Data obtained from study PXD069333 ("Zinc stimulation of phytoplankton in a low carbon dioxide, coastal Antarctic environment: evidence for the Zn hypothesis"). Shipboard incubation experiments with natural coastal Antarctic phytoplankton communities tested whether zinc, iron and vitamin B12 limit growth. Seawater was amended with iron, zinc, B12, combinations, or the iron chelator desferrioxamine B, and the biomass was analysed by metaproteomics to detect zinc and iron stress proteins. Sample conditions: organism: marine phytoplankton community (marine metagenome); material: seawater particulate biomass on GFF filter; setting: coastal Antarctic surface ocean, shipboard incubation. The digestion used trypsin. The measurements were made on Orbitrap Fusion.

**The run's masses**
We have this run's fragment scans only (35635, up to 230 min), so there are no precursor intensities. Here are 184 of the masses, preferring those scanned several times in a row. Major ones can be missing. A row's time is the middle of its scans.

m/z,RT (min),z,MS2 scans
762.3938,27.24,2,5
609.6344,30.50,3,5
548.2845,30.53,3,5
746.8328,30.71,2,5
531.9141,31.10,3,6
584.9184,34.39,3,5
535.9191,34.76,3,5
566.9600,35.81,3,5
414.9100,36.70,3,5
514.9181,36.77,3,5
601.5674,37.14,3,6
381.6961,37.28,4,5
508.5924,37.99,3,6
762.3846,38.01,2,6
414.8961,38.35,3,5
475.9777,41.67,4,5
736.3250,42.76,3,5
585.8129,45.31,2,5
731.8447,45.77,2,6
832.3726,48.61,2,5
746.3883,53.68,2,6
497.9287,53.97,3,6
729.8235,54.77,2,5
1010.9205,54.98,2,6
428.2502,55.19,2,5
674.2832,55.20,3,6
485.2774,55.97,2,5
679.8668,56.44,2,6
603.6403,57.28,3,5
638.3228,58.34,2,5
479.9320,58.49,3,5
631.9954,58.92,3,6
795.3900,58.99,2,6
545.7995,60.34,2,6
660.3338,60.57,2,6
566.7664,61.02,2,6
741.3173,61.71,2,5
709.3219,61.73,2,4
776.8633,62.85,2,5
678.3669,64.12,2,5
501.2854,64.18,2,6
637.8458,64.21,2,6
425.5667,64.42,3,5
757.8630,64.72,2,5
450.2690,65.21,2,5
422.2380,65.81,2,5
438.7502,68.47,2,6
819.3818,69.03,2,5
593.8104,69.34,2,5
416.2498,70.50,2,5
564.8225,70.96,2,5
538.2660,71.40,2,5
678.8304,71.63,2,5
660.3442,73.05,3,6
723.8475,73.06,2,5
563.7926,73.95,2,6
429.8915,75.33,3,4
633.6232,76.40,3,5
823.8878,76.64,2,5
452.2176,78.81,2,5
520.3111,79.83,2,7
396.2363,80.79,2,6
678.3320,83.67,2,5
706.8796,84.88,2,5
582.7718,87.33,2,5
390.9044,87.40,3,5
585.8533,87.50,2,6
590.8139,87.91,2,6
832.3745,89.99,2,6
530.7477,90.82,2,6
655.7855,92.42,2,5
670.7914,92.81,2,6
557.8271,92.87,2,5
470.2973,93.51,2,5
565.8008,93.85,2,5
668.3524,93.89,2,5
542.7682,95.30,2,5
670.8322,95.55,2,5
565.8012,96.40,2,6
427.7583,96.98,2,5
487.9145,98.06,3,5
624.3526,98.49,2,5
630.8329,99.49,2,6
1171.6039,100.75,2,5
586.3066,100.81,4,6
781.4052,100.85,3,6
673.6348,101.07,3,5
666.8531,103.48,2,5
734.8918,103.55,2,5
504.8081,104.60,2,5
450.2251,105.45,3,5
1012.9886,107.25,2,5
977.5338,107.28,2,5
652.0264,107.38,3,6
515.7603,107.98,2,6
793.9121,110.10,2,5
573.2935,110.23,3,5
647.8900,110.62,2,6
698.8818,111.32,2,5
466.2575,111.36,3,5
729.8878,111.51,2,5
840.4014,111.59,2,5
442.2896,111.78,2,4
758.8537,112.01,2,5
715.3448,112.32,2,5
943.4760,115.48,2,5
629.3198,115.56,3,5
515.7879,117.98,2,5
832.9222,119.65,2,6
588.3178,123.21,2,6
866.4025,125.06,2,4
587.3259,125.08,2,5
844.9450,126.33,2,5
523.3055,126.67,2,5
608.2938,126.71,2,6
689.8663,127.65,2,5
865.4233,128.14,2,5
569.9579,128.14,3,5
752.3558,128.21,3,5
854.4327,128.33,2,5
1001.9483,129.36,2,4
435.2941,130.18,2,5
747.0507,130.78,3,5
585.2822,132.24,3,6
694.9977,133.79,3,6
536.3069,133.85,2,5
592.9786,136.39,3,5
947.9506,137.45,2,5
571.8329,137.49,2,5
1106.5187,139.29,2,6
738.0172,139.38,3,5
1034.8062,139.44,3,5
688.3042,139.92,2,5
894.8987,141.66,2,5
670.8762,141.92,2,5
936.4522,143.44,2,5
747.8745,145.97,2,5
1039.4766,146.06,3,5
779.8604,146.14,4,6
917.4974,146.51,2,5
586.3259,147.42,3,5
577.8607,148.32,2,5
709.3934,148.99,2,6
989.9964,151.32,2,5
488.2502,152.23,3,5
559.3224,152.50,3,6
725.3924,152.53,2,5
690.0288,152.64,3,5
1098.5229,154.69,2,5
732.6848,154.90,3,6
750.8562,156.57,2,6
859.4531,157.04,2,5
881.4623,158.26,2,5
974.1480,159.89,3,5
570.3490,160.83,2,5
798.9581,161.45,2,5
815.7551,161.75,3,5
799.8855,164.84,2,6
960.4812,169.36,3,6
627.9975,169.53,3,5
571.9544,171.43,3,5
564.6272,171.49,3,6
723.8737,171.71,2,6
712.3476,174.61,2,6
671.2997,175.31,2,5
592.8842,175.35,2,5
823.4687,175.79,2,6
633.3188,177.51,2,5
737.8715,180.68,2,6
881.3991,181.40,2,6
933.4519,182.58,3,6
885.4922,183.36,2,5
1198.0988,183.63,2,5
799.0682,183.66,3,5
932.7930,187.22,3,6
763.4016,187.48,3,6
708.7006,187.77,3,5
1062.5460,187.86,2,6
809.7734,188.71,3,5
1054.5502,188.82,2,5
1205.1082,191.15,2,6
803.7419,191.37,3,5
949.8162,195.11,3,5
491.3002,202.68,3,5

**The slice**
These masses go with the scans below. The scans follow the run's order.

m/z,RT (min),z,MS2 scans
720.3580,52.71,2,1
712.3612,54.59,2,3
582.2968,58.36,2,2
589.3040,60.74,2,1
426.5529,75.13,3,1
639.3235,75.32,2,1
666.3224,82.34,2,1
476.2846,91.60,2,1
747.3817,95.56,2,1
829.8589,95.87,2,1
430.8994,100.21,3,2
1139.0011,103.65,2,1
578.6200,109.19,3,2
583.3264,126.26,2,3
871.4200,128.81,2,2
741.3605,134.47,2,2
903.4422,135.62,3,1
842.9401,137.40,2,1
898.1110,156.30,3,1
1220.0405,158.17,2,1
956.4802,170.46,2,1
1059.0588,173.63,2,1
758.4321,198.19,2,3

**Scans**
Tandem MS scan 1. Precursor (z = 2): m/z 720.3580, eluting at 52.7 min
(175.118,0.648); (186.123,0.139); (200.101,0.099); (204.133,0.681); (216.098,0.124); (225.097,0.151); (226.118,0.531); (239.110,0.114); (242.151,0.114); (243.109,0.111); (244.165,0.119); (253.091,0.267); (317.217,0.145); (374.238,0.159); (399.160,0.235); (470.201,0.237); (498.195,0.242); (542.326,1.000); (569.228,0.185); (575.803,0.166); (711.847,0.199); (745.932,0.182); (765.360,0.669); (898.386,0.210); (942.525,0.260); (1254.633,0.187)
Peak assignments: y2 (204.133), y3 (317.217), y4 (374.238), y6 (542.326), y10 (942.525), b5 (498.195), b6 (569.228), b9 (898.386), y2-H2O (186.123), a5 (470.201), p-NH3^2 (711.847), internal-H[+15.9949]A (225.097), internal-PAG (226.118), internal-AGL (242.151)
Candidate sequences:
- GTDH[+15.9949]AASLEPAGLGK: 30%

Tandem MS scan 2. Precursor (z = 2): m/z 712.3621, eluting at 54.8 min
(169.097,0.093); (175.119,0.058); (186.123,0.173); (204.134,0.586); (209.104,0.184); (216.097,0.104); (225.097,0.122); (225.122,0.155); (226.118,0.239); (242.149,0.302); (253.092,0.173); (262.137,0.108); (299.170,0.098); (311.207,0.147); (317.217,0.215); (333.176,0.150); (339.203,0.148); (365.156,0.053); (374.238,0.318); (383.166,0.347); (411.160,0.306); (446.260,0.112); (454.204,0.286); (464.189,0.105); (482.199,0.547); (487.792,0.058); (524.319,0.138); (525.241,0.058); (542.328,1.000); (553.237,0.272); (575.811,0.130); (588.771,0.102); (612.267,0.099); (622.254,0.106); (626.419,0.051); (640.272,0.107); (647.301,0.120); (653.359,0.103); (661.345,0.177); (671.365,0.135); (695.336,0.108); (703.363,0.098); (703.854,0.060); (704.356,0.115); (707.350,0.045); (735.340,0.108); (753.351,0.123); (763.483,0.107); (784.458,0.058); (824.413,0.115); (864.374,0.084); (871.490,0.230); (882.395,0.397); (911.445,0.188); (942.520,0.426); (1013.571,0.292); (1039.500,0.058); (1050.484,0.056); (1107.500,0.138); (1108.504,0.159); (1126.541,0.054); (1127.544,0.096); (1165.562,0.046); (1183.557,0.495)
Peak assignments: y2 (204.134), y3 (317.217), y4 (374.238), y6 (542.328), y7 (671.365), y8 (784.458), y9 (871.490), y10 (942.520), y11 (1013.571), y12^2 (575.811), b4 (411.160), b5 (482.199), b6 (553.237), b7 (640.272), b8 (753.351), b9 (882.395), b11 (1050.484), b12 (1107.500), y2-H2O (186.123), y7-H2O (653.359), b5-H2O (464.189), b7-H2O (622.254), b8-H2O (735.340), b9-H2O (864.374), a4 (383.166), a5 (454.204), a6 (525.241), p-H2O^2 (703.363), p-NH3^2 (703.854), internal-PA (169.097), internal-HA (209.104), internal-DH-CO (225.097), internal-PAG (226.118), internal-AGL (242.149), internal-DH (253.092), internal-AGLG (299.170), internal-PAGL (339.203), b12+i (1108.504)
Candidate sequences:
- GTDHAASLEPAGLGK: 99%

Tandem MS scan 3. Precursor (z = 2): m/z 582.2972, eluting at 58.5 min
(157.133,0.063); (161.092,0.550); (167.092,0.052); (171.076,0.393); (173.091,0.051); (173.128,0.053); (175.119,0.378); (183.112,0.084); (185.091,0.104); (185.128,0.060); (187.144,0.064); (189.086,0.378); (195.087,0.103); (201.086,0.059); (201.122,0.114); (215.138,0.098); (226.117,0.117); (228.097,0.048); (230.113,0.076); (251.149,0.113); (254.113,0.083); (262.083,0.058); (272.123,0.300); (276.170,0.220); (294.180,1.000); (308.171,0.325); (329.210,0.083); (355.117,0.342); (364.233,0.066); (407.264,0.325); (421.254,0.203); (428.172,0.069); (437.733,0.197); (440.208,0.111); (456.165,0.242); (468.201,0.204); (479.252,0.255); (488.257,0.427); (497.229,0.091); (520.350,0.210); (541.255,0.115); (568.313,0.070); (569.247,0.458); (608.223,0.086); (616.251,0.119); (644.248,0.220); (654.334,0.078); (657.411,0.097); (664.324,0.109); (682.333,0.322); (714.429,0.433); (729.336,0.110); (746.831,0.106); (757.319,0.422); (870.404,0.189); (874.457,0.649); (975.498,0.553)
Peak assignments: y2 (294.180), y3 (407.264), y4 (520.350), y5 (657.411), y5^2 (329.210), y6 (714.429), y7 (874.457), y7^2 (437.733), y8 (975.498), y8^2 (488.257), b2 (189.086), b6 (644.248), b7 (757.319), b8 (870.404), y2-H2O (276.170), y8-H2O^2 (479.252), b2-H2O (171.076), b3-H2O (272.123), a2 (161.092), a6 (616.251), a7 (729.336), internal-GH-CO (167.092), internal-GH (195.087), internal-HL (251.149), internal-TC[+57.0215] (262.083), internal-GHL (308.171), internal-C[+57.0215]GH (355.117), internal-HLI (364.233), internal-GHLI (421.254), internal-TC[+57.0215]GH (456.165), internal-C[+57.0215]GHL (468.201)
Candidate sequences:
- STTC[+57.0215]GHLIFK: 99%

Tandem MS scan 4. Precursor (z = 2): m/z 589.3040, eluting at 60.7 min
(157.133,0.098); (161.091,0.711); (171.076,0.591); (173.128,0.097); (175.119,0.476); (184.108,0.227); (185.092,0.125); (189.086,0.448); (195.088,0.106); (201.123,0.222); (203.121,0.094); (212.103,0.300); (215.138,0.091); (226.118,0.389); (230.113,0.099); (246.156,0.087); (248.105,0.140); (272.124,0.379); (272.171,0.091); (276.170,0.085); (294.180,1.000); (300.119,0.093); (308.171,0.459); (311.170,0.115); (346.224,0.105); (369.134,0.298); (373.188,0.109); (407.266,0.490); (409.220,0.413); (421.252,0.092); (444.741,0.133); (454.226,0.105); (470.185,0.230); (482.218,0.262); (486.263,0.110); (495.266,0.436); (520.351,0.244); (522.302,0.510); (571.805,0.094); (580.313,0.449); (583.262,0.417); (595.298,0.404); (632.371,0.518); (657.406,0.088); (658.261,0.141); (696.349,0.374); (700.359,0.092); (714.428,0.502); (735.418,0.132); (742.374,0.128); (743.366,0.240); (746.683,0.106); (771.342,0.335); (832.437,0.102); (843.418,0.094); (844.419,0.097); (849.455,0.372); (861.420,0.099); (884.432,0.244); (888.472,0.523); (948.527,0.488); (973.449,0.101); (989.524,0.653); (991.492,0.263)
Against scan 3, the neutral mass is about 14.01 Da heavier. Shared peaks include that scan's b2, y2, y3, y4, y5 and y6. Moved by the same mass, divided by the ion's charge: that scan's b6 to 658.261, b7 to 771.342, b8 to 884.432, y7 to 888.472, y7^2 to 444.741.
Peak assignments: y2 (294.180), y3 (407.266), y4 (520.351), y5 (657.406), y6 (714.428), y7 (888.472), y7^2 (444.741), y8 (989.524), y8^2 (495.266), b2 (189.086), b6 (658.261), b7 (771.342), b8 (884.432), y2-H2O (276.170), y8-H2O^2 (486.263), b2-H2O (171.076), b3-H2O (272.124), a2 (161.091), internal-GH (195.088), internal-GHL (308.171), internal-C[+71.0371]GH (369.134), internal-GHLI (421.252), internal-C[+71.0371]GHL (482.218)
Candidate sequences:
- STTC[+71.0371]GHLIFK: 90%

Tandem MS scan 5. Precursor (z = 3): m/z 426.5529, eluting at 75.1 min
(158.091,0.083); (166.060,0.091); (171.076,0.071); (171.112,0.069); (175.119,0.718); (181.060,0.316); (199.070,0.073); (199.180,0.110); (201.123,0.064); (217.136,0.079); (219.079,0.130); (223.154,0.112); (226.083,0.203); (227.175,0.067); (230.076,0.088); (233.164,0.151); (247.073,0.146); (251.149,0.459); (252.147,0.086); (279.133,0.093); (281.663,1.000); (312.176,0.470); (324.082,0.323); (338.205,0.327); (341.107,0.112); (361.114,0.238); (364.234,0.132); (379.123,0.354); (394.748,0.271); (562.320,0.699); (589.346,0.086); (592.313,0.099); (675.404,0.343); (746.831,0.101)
Peak assignments: y1 (175.119), y2 (312.176), y4 (562.320), y4^2 (281.663), y5 (675.404), y5^2 (338.205), y6^2 (394.748), y1-NH3 (158.091), b2-H2O (226.083), b3-H2O (341.107), internal-LL-CO (199.180), internal-DM-CO (219.079), internal-LH-CO (223.154), internal-LL (227.175), internal-ND (230.076), internal-DM (247.073), internal-LH (251.149), internal-NDM (361.114), internal-LLH (364.234)
Candidate sequences:
- ENDMLLHLHR: 98%

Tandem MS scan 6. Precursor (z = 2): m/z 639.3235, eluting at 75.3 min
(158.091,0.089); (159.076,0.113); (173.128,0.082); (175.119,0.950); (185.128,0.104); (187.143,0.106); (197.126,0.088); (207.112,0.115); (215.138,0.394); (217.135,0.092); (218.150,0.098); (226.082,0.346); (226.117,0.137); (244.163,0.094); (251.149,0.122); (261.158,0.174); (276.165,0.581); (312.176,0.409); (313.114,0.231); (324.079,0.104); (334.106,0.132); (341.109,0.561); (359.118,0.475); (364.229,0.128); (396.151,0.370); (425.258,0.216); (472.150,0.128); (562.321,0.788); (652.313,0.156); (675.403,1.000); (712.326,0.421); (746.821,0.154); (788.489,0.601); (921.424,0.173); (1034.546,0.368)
Same neutral mass as scan 5, at another charge and at about the same time. Recurring here: that scan's y1, y2, y4 and y5.
Peak assignments: y1 (175.119), y2 (312.176), y3 (425.258), y4 (562.321), y5 (675.403), y6 (788.489), y8 (1034.546), b3 (359.118), y1-NH3 (158.091), b2-H2O (226.082), b3-H2O (341.109), b4-H2O (472.150), internal-LH (251.149)
Candidate sequences:
- ENDMLLHLHR: 99%

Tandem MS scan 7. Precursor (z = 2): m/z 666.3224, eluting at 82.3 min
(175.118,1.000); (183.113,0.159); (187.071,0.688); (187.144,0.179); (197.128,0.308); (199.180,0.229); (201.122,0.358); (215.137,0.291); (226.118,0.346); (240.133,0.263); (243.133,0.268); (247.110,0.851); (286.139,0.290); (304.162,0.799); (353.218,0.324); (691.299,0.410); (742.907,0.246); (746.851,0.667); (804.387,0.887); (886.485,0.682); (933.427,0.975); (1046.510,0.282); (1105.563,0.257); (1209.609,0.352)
Peak assignments: y1 (175.118), y2 (304.162), y6 (691.299), y7 (804.387), y8 (933.427), y9 (1046.510), b2 (187.071), b3 (286.139), internal-LE-CO (215.137), internal-LE (243.133)
Candidate sequences:
- EGVLELNASDER: 99%

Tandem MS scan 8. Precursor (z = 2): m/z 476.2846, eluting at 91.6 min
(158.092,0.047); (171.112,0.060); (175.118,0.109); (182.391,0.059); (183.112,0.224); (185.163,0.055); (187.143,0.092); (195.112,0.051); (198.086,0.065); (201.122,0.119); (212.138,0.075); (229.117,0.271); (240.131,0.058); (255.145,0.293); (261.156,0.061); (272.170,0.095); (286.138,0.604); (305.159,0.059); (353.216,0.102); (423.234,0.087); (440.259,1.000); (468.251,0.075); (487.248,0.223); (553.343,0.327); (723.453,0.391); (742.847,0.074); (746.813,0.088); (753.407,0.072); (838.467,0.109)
Peak assignments: y1 (175.118), y2 (272.170), y4 (440.259), y5 (553.343), y7 (723.453), y8 (838.467), b2 (229.117), b3 (286.138), y1-NH3 (158.092), y2-NH3 (255.145), y4-NH3 (423.234), a2 (201.122), internal-GI (171.112)
Candidate sequences:
- LDGILPAPR: 99%

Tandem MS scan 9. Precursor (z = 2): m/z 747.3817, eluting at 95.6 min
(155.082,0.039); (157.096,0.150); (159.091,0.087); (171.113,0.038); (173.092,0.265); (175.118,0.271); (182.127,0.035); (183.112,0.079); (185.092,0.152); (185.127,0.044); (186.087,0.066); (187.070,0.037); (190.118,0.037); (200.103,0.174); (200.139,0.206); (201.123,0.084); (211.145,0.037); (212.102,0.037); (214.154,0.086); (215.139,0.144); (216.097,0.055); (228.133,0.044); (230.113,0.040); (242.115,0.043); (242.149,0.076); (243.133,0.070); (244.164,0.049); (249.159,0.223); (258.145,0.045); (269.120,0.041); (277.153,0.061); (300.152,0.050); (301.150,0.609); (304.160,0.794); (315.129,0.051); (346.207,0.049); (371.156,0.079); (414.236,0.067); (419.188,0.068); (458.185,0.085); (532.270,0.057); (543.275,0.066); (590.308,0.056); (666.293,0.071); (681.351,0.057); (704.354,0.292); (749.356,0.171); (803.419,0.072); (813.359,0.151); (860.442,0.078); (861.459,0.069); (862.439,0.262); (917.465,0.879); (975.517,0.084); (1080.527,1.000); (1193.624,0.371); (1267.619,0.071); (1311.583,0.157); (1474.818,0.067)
Peak assignments: y1 (175.118), y2 (304.160), y3 (419.188), y4 (532.270), y6 (704.354), y7 (803.419), y8 (860.442), y9 (917.465), y10 (1080.527), y11 (1193.624), b2 (173.092), b3 (301.150), b4 (414.236), b2-H2O (155.082), internal-GV (157.096), internal-VT-H2O (183.112), internal-AI (185.127), internal-AQ (200.103), internal-VT (201.123), internal-QL-CO (214.154), internal-QL (242.149), internal-LY-CO (249.159), internal-GVT (258.145), internal-LY (277.153), internal-AID (300.152)
Candidate sequences:
- TAQLYGGVTAIDER: 99%

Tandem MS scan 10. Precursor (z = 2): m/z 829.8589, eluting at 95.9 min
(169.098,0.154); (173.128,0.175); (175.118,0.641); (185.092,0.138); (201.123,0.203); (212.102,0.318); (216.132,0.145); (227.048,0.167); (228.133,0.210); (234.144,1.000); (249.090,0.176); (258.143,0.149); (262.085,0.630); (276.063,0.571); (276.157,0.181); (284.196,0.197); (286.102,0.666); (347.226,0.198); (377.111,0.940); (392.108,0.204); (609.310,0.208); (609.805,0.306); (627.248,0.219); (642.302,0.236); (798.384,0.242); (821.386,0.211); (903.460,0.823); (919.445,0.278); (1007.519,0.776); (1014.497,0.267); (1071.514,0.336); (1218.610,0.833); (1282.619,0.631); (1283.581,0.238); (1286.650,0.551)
Peak assignments: y2 (234.144), y3 (347.226), y8 (1014.497), y9 (1071.514), y11 (1282.619), b2 (262.085), b3 (377.111), y2-H2O (216.132)
Candidate sequences:
- TC[+57.0215]DPNGPLM[+31.9898]MYISK: 20%
- TC[+57.0215]DPNGPLMM[+31.9898]YISK: 20%

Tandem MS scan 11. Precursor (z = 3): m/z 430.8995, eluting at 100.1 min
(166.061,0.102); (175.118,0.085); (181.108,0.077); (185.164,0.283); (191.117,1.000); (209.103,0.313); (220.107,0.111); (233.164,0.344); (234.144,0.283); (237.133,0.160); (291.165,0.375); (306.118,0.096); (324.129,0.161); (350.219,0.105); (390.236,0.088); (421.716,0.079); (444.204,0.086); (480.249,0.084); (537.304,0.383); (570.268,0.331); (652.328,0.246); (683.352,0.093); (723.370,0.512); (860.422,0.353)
Peak assignments: y2 (234.144), y3 (291.165), y4 (390.236), y5 (537.304), y6 (652.328), y7 (723.370), y8 (860.422), y9^2 (480.249), y8-H2O^2 (421.716), a2 (191.117), internal-HA-CO (181.108), internal-HA (209.103), internal-VH (237.133), internal-HAD (324.129), internal-IVH (350.219)
Candidate sequences:
- AFIVHADFVGSK: 99%

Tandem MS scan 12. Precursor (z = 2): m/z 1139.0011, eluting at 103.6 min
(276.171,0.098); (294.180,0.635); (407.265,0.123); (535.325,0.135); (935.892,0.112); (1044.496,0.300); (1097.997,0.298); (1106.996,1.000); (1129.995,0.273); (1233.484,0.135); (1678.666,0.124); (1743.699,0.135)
Peak assignments: y2 (294.180), y3 (407.265), y4 (535.325), y9 (1044.496), b10 (1233.484), y2-H2O (276.171), p-CH4SO^2 (1106.996), p-H2O^2 (1129.995)
Candidate sequences:
- EAEQLM[+15.9949]RDEDSSGYDQIFK: 60%

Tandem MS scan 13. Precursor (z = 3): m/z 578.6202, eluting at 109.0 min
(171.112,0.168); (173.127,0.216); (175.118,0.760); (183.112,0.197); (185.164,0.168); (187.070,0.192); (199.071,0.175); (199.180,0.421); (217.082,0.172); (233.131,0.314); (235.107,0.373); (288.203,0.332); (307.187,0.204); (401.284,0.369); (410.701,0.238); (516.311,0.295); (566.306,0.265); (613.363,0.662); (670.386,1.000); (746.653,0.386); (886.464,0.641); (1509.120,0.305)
Peak assignments: y1 (175.118), y2 (288.203), y3 (401.284), y4 (516.311), y5 (613.363), y5^2 (307.187), y6 (670.386), y8 (886.464), internal-EG (187.070), internal-SQ[+0.9840]-H2O (199.071), internal-SQ[+0.9840] (217.082)
Candidate sequences:
- NEGRDYLSQ[+0.9840]GPDILR: 70%
- N[+0.9840]EGRDYLSQGPDILR: 20%

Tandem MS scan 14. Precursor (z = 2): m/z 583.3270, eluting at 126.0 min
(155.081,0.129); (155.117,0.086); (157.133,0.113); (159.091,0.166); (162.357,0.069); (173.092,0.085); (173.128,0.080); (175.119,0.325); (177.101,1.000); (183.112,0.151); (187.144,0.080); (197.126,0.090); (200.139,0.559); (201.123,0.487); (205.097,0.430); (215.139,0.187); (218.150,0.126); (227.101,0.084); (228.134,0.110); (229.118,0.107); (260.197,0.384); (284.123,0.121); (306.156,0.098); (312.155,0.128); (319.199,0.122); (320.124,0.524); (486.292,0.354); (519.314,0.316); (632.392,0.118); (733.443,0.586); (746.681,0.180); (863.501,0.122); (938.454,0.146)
Peak assignments: y2 (218.150), y3 (319.199), y5 (519.314), y6 (632.392), y7 (733.443), b2 (205.097), b3 (320.124), y2-H2O (200.139), y2-NH3 (201.123), a2 (177.101), internal-TA-H2O (155.081), internal-TA (173.092), internal-IT-CO (187.144), internal-IT-H2O (197.126), internal-IT (215.139), internal-DI (229.118)
Candidate sequences:
- GFDITIVTTAK: 99%

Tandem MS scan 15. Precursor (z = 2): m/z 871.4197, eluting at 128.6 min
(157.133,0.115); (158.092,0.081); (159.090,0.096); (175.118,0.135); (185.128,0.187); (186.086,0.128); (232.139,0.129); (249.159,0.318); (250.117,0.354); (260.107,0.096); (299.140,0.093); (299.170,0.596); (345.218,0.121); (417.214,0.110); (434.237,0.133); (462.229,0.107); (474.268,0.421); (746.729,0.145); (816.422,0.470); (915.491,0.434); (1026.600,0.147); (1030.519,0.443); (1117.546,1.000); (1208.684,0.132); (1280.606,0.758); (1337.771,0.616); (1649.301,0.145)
Peak assignments: y1 (175.118), y2 (232.139), y3 (345.218), y4 (474.268), y7 (816.422), y8 (915.491), y9 (1030.519), y10 (1117.546), y11 (1280.606), b2 (185.128), b3 (299.170), b4 (462.229), y1-NH3 (158.092), a2 (157.133), a4 (434.237), internal-AN (186.086)
Candidate sequences:
- LANYYSDVNIDEIGR: 99%

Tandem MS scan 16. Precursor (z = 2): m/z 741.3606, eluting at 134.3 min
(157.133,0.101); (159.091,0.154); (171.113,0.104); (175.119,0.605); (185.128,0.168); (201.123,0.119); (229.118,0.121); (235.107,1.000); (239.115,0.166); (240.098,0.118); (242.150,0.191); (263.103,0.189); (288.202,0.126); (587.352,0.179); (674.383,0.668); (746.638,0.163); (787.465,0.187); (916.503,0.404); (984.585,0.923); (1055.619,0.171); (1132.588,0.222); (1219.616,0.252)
Peak assignments: y1 (175.119), y2 (288.202), y5 (587.352), y6 (674.383), y7 (787.465), y8 (916.503), y10 (1132.588), y11 (1219.616), b2 (263.103), a2 (235.107), internal-IS (201.123), internal-EV (229.118)
Candidate sequences:
- DFSSEEISAEVLR: 99%

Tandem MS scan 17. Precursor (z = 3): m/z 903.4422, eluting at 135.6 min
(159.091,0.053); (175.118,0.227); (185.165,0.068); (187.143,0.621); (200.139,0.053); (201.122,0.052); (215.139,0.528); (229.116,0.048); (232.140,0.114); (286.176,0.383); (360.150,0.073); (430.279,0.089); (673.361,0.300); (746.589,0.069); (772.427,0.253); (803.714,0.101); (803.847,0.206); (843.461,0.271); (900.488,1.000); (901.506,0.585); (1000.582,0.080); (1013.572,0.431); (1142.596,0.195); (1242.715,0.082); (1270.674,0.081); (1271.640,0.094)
Peak assignments: y1 (175.118), y2 (232.140), y4 (430.279), y6 (673.361), y7 (772.427), y8 (843.461), y9 (900.488), y10 (1013.572), y12 (1270.674), b2 (215.139), b3 (286.176), a2 (187.143), internal-EV-CO (201.122), internal-EV (229.116)
Candidate sequences:
- TLAITKEEEEM[+15.9949]M[+15.9949]QELGAVNEVVGR: 99%

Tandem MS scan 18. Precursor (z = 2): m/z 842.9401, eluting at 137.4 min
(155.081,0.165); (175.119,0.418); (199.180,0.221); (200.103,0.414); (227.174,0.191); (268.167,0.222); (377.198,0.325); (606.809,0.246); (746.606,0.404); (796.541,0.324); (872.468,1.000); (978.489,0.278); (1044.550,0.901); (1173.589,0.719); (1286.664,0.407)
Peak assignments: y1 (175.119), y3 (377.198), y8 (872.468), y10 (1044.550), y11 (1173.589), y12 (1286.664), b2 (200.103), internal-PG (155.081), internal-LL-CO (199.180), internal-LL (227.174), internal-PGL (268.167)
Candidate sequences:
- QAAQLEATPGLLDAMR: 90%

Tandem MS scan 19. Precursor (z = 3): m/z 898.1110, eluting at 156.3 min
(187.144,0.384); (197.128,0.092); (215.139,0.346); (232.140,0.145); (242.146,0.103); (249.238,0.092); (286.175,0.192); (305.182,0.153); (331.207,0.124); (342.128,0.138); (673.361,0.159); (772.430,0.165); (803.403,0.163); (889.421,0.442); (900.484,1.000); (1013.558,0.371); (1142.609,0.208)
Against scan 17, the neutral mass is about 15.99 Da lighter. Recurring here: that scan's b2, b3, y2, y6, y7, y9 and y10.
Peak assignments: y2 (232.140), y3 (331.207), y6 (673.361), y7 (772.430), y9 (900.484), y10 (1013.558), y11 (1142.609), b2 (215.139), b3 (286.175), b2-H2O (197.128), a2 (187.144)
Candidate sequences:
- TLAITKEEEEM[+15.9949]MQELGAVNEVVGR: 60%
- TLAITKEEEEMM[+15.9949]QELGAVNEVVGR: 30%

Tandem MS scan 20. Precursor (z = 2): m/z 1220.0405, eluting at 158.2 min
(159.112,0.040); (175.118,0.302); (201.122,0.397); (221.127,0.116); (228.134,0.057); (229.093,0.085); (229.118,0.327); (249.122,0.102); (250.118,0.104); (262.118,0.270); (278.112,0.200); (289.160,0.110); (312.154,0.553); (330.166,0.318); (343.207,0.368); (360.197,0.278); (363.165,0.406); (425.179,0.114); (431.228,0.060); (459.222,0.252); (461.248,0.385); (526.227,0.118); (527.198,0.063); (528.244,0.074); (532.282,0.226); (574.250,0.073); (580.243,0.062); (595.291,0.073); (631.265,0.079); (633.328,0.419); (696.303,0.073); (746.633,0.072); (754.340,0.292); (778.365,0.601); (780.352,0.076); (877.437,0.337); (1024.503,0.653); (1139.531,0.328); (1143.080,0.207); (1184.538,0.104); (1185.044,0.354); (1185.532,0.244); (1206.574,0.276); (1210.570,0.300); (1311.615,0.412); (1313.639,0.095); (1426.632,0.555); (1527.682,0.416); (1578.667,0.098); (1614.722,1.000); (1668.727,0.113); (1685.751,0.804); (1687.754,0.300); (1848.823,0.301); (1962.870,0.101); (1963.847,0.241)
Peak assignments: y1 (175.118), y2 (289.160), y7 (778.365), y8 (877.437), y9 (1024.503), y10 (1139.531), y11 (1210.570), y12 (1311.615), y13 (1426.632), y14 (1527.682), y15 (1614.722), y16 (1685.751), y17 (1848.823), b2 (229.118), b3 (330.166), b6 (754.340), b18 (1962.870), y16-NH3 (1668.727), b3-H2O (312.154), b4-H2O (459.222), b5-NH3 (574.250), a2 (201.122), internal-TF-CO (221.127), internal-TF (249.122), internal-NY-CO (250.118), internal-FN (262.118), internal-NY (278.112), internal-TFN (363.165), internal-FNY (425.179), internal-TFNY (526.227)
Candidate sequences:
- DITFNYASTDTADFVETATSNR: 90%

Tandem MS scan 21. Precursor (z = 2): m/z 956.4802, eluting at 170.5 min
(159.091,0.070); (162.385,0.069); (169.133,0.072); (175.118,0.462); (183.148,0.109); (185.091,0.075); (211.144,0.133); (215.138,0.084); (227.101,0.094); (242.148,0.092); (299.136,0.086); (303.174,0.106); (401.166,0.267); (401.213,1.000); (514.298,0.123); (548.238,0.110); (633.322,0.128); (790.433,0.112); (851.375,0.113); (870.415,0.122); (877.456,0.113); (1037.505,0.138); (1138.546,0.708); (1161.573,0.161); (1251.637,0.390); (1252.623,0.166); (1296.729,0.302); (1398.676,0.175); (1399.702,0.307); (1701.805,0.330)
Peak assignments: y1 (175.118), y3 (401.213), y4 (514.298), y8 (1037.505), y9 (1138.546), y10 (1251.637), y14 (1701.805), b2 (211.144), a2 (183.148), internal-PS (185.091), internal-LT (215.138), internal-PE (227.101), internal-PSTD (401.166)
Candidate sequences:
- LPSTDFLTC[+57.0215]SYLIPER: 99%

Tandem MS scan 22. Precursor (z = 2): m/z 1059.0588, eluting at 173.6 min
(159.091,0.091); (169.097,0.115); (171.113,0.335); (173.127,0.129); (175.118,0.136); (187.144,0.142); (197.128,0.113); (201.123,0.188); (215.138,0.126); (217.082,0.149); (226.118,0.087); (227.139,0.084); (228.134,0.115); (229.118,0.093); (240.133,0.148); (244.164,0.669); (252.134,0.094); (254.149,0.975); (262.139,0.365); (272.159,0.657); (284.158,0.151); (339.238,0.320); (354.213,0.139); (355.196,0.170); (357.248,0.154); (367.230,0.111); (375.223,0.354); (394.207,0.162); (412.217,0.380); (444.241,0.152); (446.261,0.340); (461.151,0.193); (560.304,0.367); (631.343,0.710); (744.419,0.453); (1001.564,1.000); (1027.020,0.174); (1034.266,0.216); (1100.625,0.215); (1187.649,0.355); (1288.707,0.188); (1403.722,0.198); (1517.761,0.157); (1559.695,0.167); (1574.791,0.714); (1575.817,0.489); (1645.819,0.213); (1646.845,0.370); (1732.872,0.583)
Peak assignments: y2 (262.139), y3 (375.223), y4 (446.261), y5 (560.304), y6 (631.343), y7 (744.419), y10 (1001.564), y11 (1100.625), y12 (1187.649), y13 (1288.707), y14 (1403.722), y15 (1517.761), y16 (1574.791), y17 (1645.819), y18 (1732.872), b2 (171.113), b3 (272.159), b3-H2O (254.149), b4-H2O (367.230), a3 (244.164), internal-IS-CO (173.127), internal-TI-CO (187.144), internal-TI-H2O (197.128), internal-IS (201.123), internal-TI (215.138), internal-DT (217.082), internal-ID (229.118)
Candidate sequences:
- VATISAGNDTSVGSLIANAIDK: 99%

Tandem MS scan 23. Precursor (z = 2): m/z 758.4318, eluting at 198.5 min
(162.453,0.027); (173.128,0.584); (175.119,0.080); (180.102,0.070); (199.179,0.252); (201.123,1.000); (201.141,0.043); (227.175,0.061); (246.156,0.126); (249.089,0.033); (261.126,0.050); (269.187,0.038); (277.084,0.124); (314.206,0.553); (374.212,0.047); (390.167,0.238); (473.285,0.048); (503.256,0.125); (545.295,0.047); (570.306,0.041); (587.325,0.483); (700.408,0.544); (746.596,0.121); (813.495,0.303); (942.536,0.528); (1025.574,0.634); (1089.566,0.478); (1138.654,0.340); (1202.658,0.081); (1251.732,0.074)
Peak assignments: y1 (175.119), y2 (246.156), y4 (473.285), y5 (587.325), y6 (700.408), y7 (813.495), y8 (942.536), y9 (1089.566), y9^2 (545.295), y10 (1202.658), b2 (201.123), b3 (314.206), y5-NH3 (570.306), y10-CH4SO (1138.654), b9-H2O (1025.574), a2 (173.128), internal-LI-CO (199.179), internal-LI (227.175), internal-M[+15.9949]E-CO (249.089), internal-IM[+15.9949] (261.126), internal-M[+15.9949]E (277.084), internal-LIM[+15.9949] (374.212), internal-IM[+15.9949]E (390.167), internal-LIM[+15.9949]E (503.256)
Candidate sequences:
- TVLIM[+15.9949]ELINNIAR: 99%

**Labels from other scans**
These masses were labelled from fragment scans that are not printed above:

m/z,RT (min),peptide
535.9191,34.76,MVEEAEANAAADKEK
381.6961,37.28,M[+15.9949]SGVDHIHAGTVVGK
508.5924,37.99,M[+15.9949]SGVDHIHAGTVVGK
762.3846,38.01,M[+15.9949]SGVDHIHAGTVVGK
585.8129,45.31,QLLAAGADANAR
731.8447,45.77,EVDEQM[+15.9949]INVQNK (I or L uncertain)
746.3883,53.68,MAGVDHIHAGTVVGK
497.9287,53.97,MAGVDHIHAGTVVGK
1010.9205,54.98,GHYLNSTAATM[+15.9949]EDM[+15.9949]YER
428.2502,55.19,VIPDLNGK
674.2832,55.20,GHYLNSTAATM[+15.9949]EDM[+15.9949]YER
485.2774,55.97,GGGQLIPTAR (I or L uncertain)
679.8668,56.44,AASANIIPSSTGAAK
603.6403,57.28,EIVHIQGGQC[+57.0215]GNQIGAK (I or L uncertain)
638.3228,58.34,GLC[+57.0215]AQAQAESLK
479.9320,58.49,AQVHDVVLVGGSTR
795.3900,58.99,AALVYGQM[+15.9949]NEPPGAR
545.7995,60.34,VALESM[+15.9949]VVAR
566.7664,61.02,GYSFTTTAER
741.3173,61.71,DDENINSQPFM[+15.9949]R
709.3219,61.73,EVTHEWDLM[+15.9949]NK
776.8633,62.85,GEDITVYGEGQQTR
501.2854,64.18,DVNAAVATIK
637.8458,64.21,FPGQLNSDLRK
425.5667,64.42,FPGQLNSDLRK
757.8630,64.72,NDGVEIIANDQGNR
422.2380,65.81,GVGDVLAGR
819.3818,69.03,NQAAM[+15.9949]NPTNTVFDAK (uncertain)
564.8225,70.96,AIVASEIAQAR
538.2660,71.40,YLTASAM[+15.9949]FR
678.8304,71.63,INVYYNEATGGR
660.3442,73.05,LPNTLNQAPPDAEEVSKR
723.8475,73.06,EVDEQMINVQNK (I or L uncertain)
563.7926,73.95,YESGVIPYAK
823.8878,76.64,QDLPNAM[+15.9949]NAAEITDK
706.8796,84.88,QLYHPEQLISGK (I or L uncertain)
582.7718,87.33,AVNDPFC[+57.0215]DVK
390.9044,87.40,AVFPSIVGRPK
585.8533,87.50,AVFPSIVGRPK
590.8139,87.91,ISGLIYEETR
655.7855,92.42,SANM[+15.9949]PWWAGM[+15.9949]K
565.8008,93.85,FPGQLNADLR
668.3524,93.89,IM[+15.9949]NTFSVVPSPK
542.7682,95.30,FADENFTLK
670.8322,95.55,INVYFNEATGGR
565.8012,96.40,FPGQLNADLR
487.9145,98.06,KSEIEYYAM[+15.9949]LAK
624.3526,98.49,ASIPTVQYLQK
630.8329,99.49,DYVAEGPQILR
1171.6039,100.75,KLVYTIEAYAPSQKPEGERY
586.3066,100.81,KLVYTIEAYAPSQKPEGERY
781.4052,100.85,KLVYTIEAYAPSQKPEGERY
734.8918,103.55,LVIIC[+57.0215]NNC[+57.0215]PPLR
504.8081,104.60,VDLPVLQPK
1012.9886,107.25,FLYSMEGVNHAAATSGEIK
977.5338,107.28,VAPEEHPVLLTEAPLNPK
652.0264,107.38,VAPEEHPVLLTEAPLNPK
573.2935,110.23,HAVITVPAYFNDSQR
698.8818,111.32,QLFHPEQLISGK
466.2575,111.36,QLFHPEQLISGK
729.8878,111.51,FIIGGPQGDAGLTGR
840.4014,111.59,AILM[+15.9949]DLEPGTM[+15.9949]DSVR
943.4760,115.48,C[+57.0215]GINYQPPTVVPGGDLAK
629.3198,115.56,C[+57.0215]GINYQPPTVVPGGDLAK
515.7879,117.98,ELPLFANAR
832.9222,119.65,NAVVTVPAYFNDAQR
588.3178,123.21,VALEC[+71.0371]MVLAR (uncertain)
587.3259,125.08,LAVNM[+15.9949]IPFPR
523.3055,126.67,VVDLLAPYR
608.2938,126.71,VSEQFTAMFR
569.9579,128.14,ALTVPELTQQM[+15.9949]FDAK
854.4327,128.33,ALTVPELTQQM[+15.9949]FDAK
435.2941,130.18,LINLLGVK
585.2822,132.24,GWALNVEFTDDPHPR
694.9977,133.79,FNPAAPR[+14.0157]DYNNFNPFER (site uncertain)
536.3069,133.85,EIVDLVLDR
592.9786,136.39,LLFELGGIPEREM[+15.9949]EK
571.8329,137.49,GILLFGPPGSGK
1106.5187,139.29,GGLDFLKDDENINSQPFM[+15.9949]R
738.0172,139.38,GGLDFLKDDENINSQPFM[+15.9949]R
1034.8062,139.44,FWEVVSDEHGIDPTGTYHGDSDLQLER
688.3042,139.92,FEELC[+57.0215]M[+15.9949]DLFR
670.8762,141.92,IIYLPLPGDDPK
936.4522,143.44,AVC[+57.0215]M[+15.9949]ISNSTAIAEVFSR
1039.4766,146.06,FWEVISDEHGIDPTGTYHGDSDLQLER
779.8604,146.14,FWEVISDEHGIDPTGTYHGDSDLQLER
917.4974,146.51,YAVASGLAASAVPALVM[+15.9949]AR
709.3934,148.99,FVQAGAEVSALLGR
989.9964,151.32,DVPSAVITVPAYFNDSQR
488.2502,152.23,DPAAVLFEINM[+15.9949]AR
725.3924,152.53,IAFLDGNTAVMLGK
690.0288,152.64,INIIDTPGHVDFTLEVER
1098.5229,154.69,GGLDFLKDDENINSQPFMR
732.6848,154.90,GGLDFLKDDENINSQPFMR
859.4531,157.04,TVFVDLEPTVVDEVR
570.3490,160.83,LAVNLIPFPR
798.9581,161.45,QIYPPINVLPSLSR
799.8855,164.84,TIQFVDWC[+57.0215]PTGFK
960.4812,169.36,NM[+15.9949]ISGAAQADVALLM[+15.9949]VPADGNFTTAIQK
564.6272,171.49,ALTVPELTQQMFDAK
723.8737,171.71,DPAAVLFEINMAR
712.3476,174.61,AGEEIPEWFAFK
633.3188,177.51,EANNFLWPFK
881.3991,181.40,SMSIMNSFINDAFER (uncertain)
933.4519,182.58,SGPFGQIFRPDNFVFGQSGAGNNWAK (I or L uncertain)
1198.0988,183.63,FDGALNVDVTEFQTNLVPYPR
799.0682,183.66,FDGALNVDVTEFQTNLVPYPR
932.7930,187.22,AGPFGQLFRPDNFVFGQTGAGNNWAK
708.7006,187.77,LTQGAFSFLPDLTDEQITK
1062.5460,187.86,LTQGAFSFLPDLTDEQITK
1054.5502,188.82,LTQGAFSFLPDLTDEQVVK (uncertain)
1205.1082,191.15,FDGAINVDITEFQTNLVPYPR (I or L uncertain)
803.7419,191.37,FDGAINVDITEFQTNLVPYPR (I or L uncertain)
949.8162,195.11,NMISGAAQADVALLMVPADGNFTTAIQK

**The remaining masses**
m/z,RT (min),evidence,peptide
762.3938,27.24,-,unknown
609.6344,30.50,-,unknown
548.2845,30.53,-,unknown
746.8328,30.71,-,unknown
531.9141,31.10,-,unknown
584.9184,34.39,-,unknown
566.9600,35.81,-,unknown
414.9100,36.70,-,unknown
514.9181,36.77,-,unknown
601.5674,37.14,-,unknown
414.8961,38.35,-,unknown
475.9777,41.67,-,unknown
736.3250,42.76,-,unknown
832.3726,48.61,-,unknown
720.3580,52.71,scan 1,GTDH[+15.9949]AASLEPAGLGK (only a guess)
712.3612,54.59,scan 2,GTDHAASLEPAGLGK
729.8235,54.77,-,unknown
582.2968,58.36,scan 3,STTC[+57.0215]GHLIFK
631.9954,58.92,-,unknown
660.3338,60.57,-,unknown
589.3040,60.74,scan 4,STTC[+71.0371]GHLIFK
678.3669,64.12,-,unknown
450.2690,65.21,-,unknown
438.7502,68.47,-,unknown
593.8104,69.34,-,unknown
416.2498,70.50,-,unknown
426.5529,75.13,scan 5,ENDMLLHLHR
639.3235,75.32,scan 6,ENDMLLHLHR
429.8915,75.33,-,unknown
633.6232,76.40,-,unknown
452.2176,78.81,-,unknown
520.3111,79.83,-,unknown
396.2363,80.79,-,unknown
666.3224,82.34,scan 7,EGVLELNASDER
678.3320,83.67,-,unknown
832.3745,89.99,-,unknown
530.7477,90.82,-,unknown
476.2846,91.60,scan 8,LDGILPAPR
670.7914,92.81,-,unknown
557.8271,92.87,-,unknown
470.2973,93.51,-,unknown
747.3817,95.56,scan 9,TAQLYGGVTAIDER
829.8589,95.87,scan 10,TC[+57.0215]DPNGPLM[+31.9898]MYISK (only a guess)
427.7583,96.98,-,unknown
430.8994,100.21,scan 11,AFIVHADFVGSK
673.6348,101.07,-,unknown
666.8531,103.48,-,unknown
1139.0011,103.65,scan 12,EAEQLM[+15.9949]RDEDSSGYDQIFK (uncertain)
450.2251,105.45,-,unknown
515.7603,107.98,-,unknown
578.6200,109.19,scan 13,NEGRDYLSQ[+0.9840]GPDILR (uncertain)
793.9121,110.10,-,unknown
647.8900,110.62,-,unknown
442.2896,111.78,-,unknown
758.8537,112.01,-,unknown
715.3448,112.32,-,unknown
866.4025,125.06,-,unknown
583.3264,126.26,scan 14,GFDITIVTTAK
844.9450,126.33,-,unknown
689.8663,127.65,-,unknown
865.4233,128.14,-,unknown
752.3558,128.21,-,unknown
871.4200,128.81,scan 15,LANYYSDVNIDEIGR
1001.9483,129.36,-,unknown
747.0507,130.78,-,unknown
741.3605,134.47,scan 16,DFSSEEISAEVLR
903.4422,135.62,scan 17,TLAITKEEEEM[+15.9949]M[+15.9949]QELGAVNEVVGR
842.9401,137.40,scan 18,QAAQLEATPGLLDAMR
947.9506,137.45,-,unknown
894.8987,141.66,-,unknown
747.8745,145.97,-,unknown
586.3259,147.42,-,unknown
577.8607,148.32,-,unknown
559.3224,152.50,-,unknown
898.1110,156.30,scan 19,TLAITKEEEEM[+15.9949]MQELGAVNEVVGR (site uncertain)
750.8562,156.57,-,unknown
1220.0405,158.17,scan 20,DITFNYASTDTADFVETATSNR
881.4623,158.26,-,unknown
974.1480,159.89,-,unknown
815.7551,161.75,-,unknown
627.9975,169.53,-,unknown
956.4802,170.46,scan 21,LPSTDFLTC[+57.0215]SYLIPER
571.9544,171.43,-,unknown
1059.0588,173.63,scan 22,VATISAGNDTSVGSLIANAIDK
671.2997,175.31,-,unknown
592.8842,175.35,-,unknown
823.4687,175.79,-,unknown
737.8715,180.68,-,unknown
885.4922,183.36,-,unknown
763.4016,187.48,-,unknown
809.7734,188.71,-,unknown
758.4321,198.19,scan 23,TVLIM[+15.9949]ELINNIAR
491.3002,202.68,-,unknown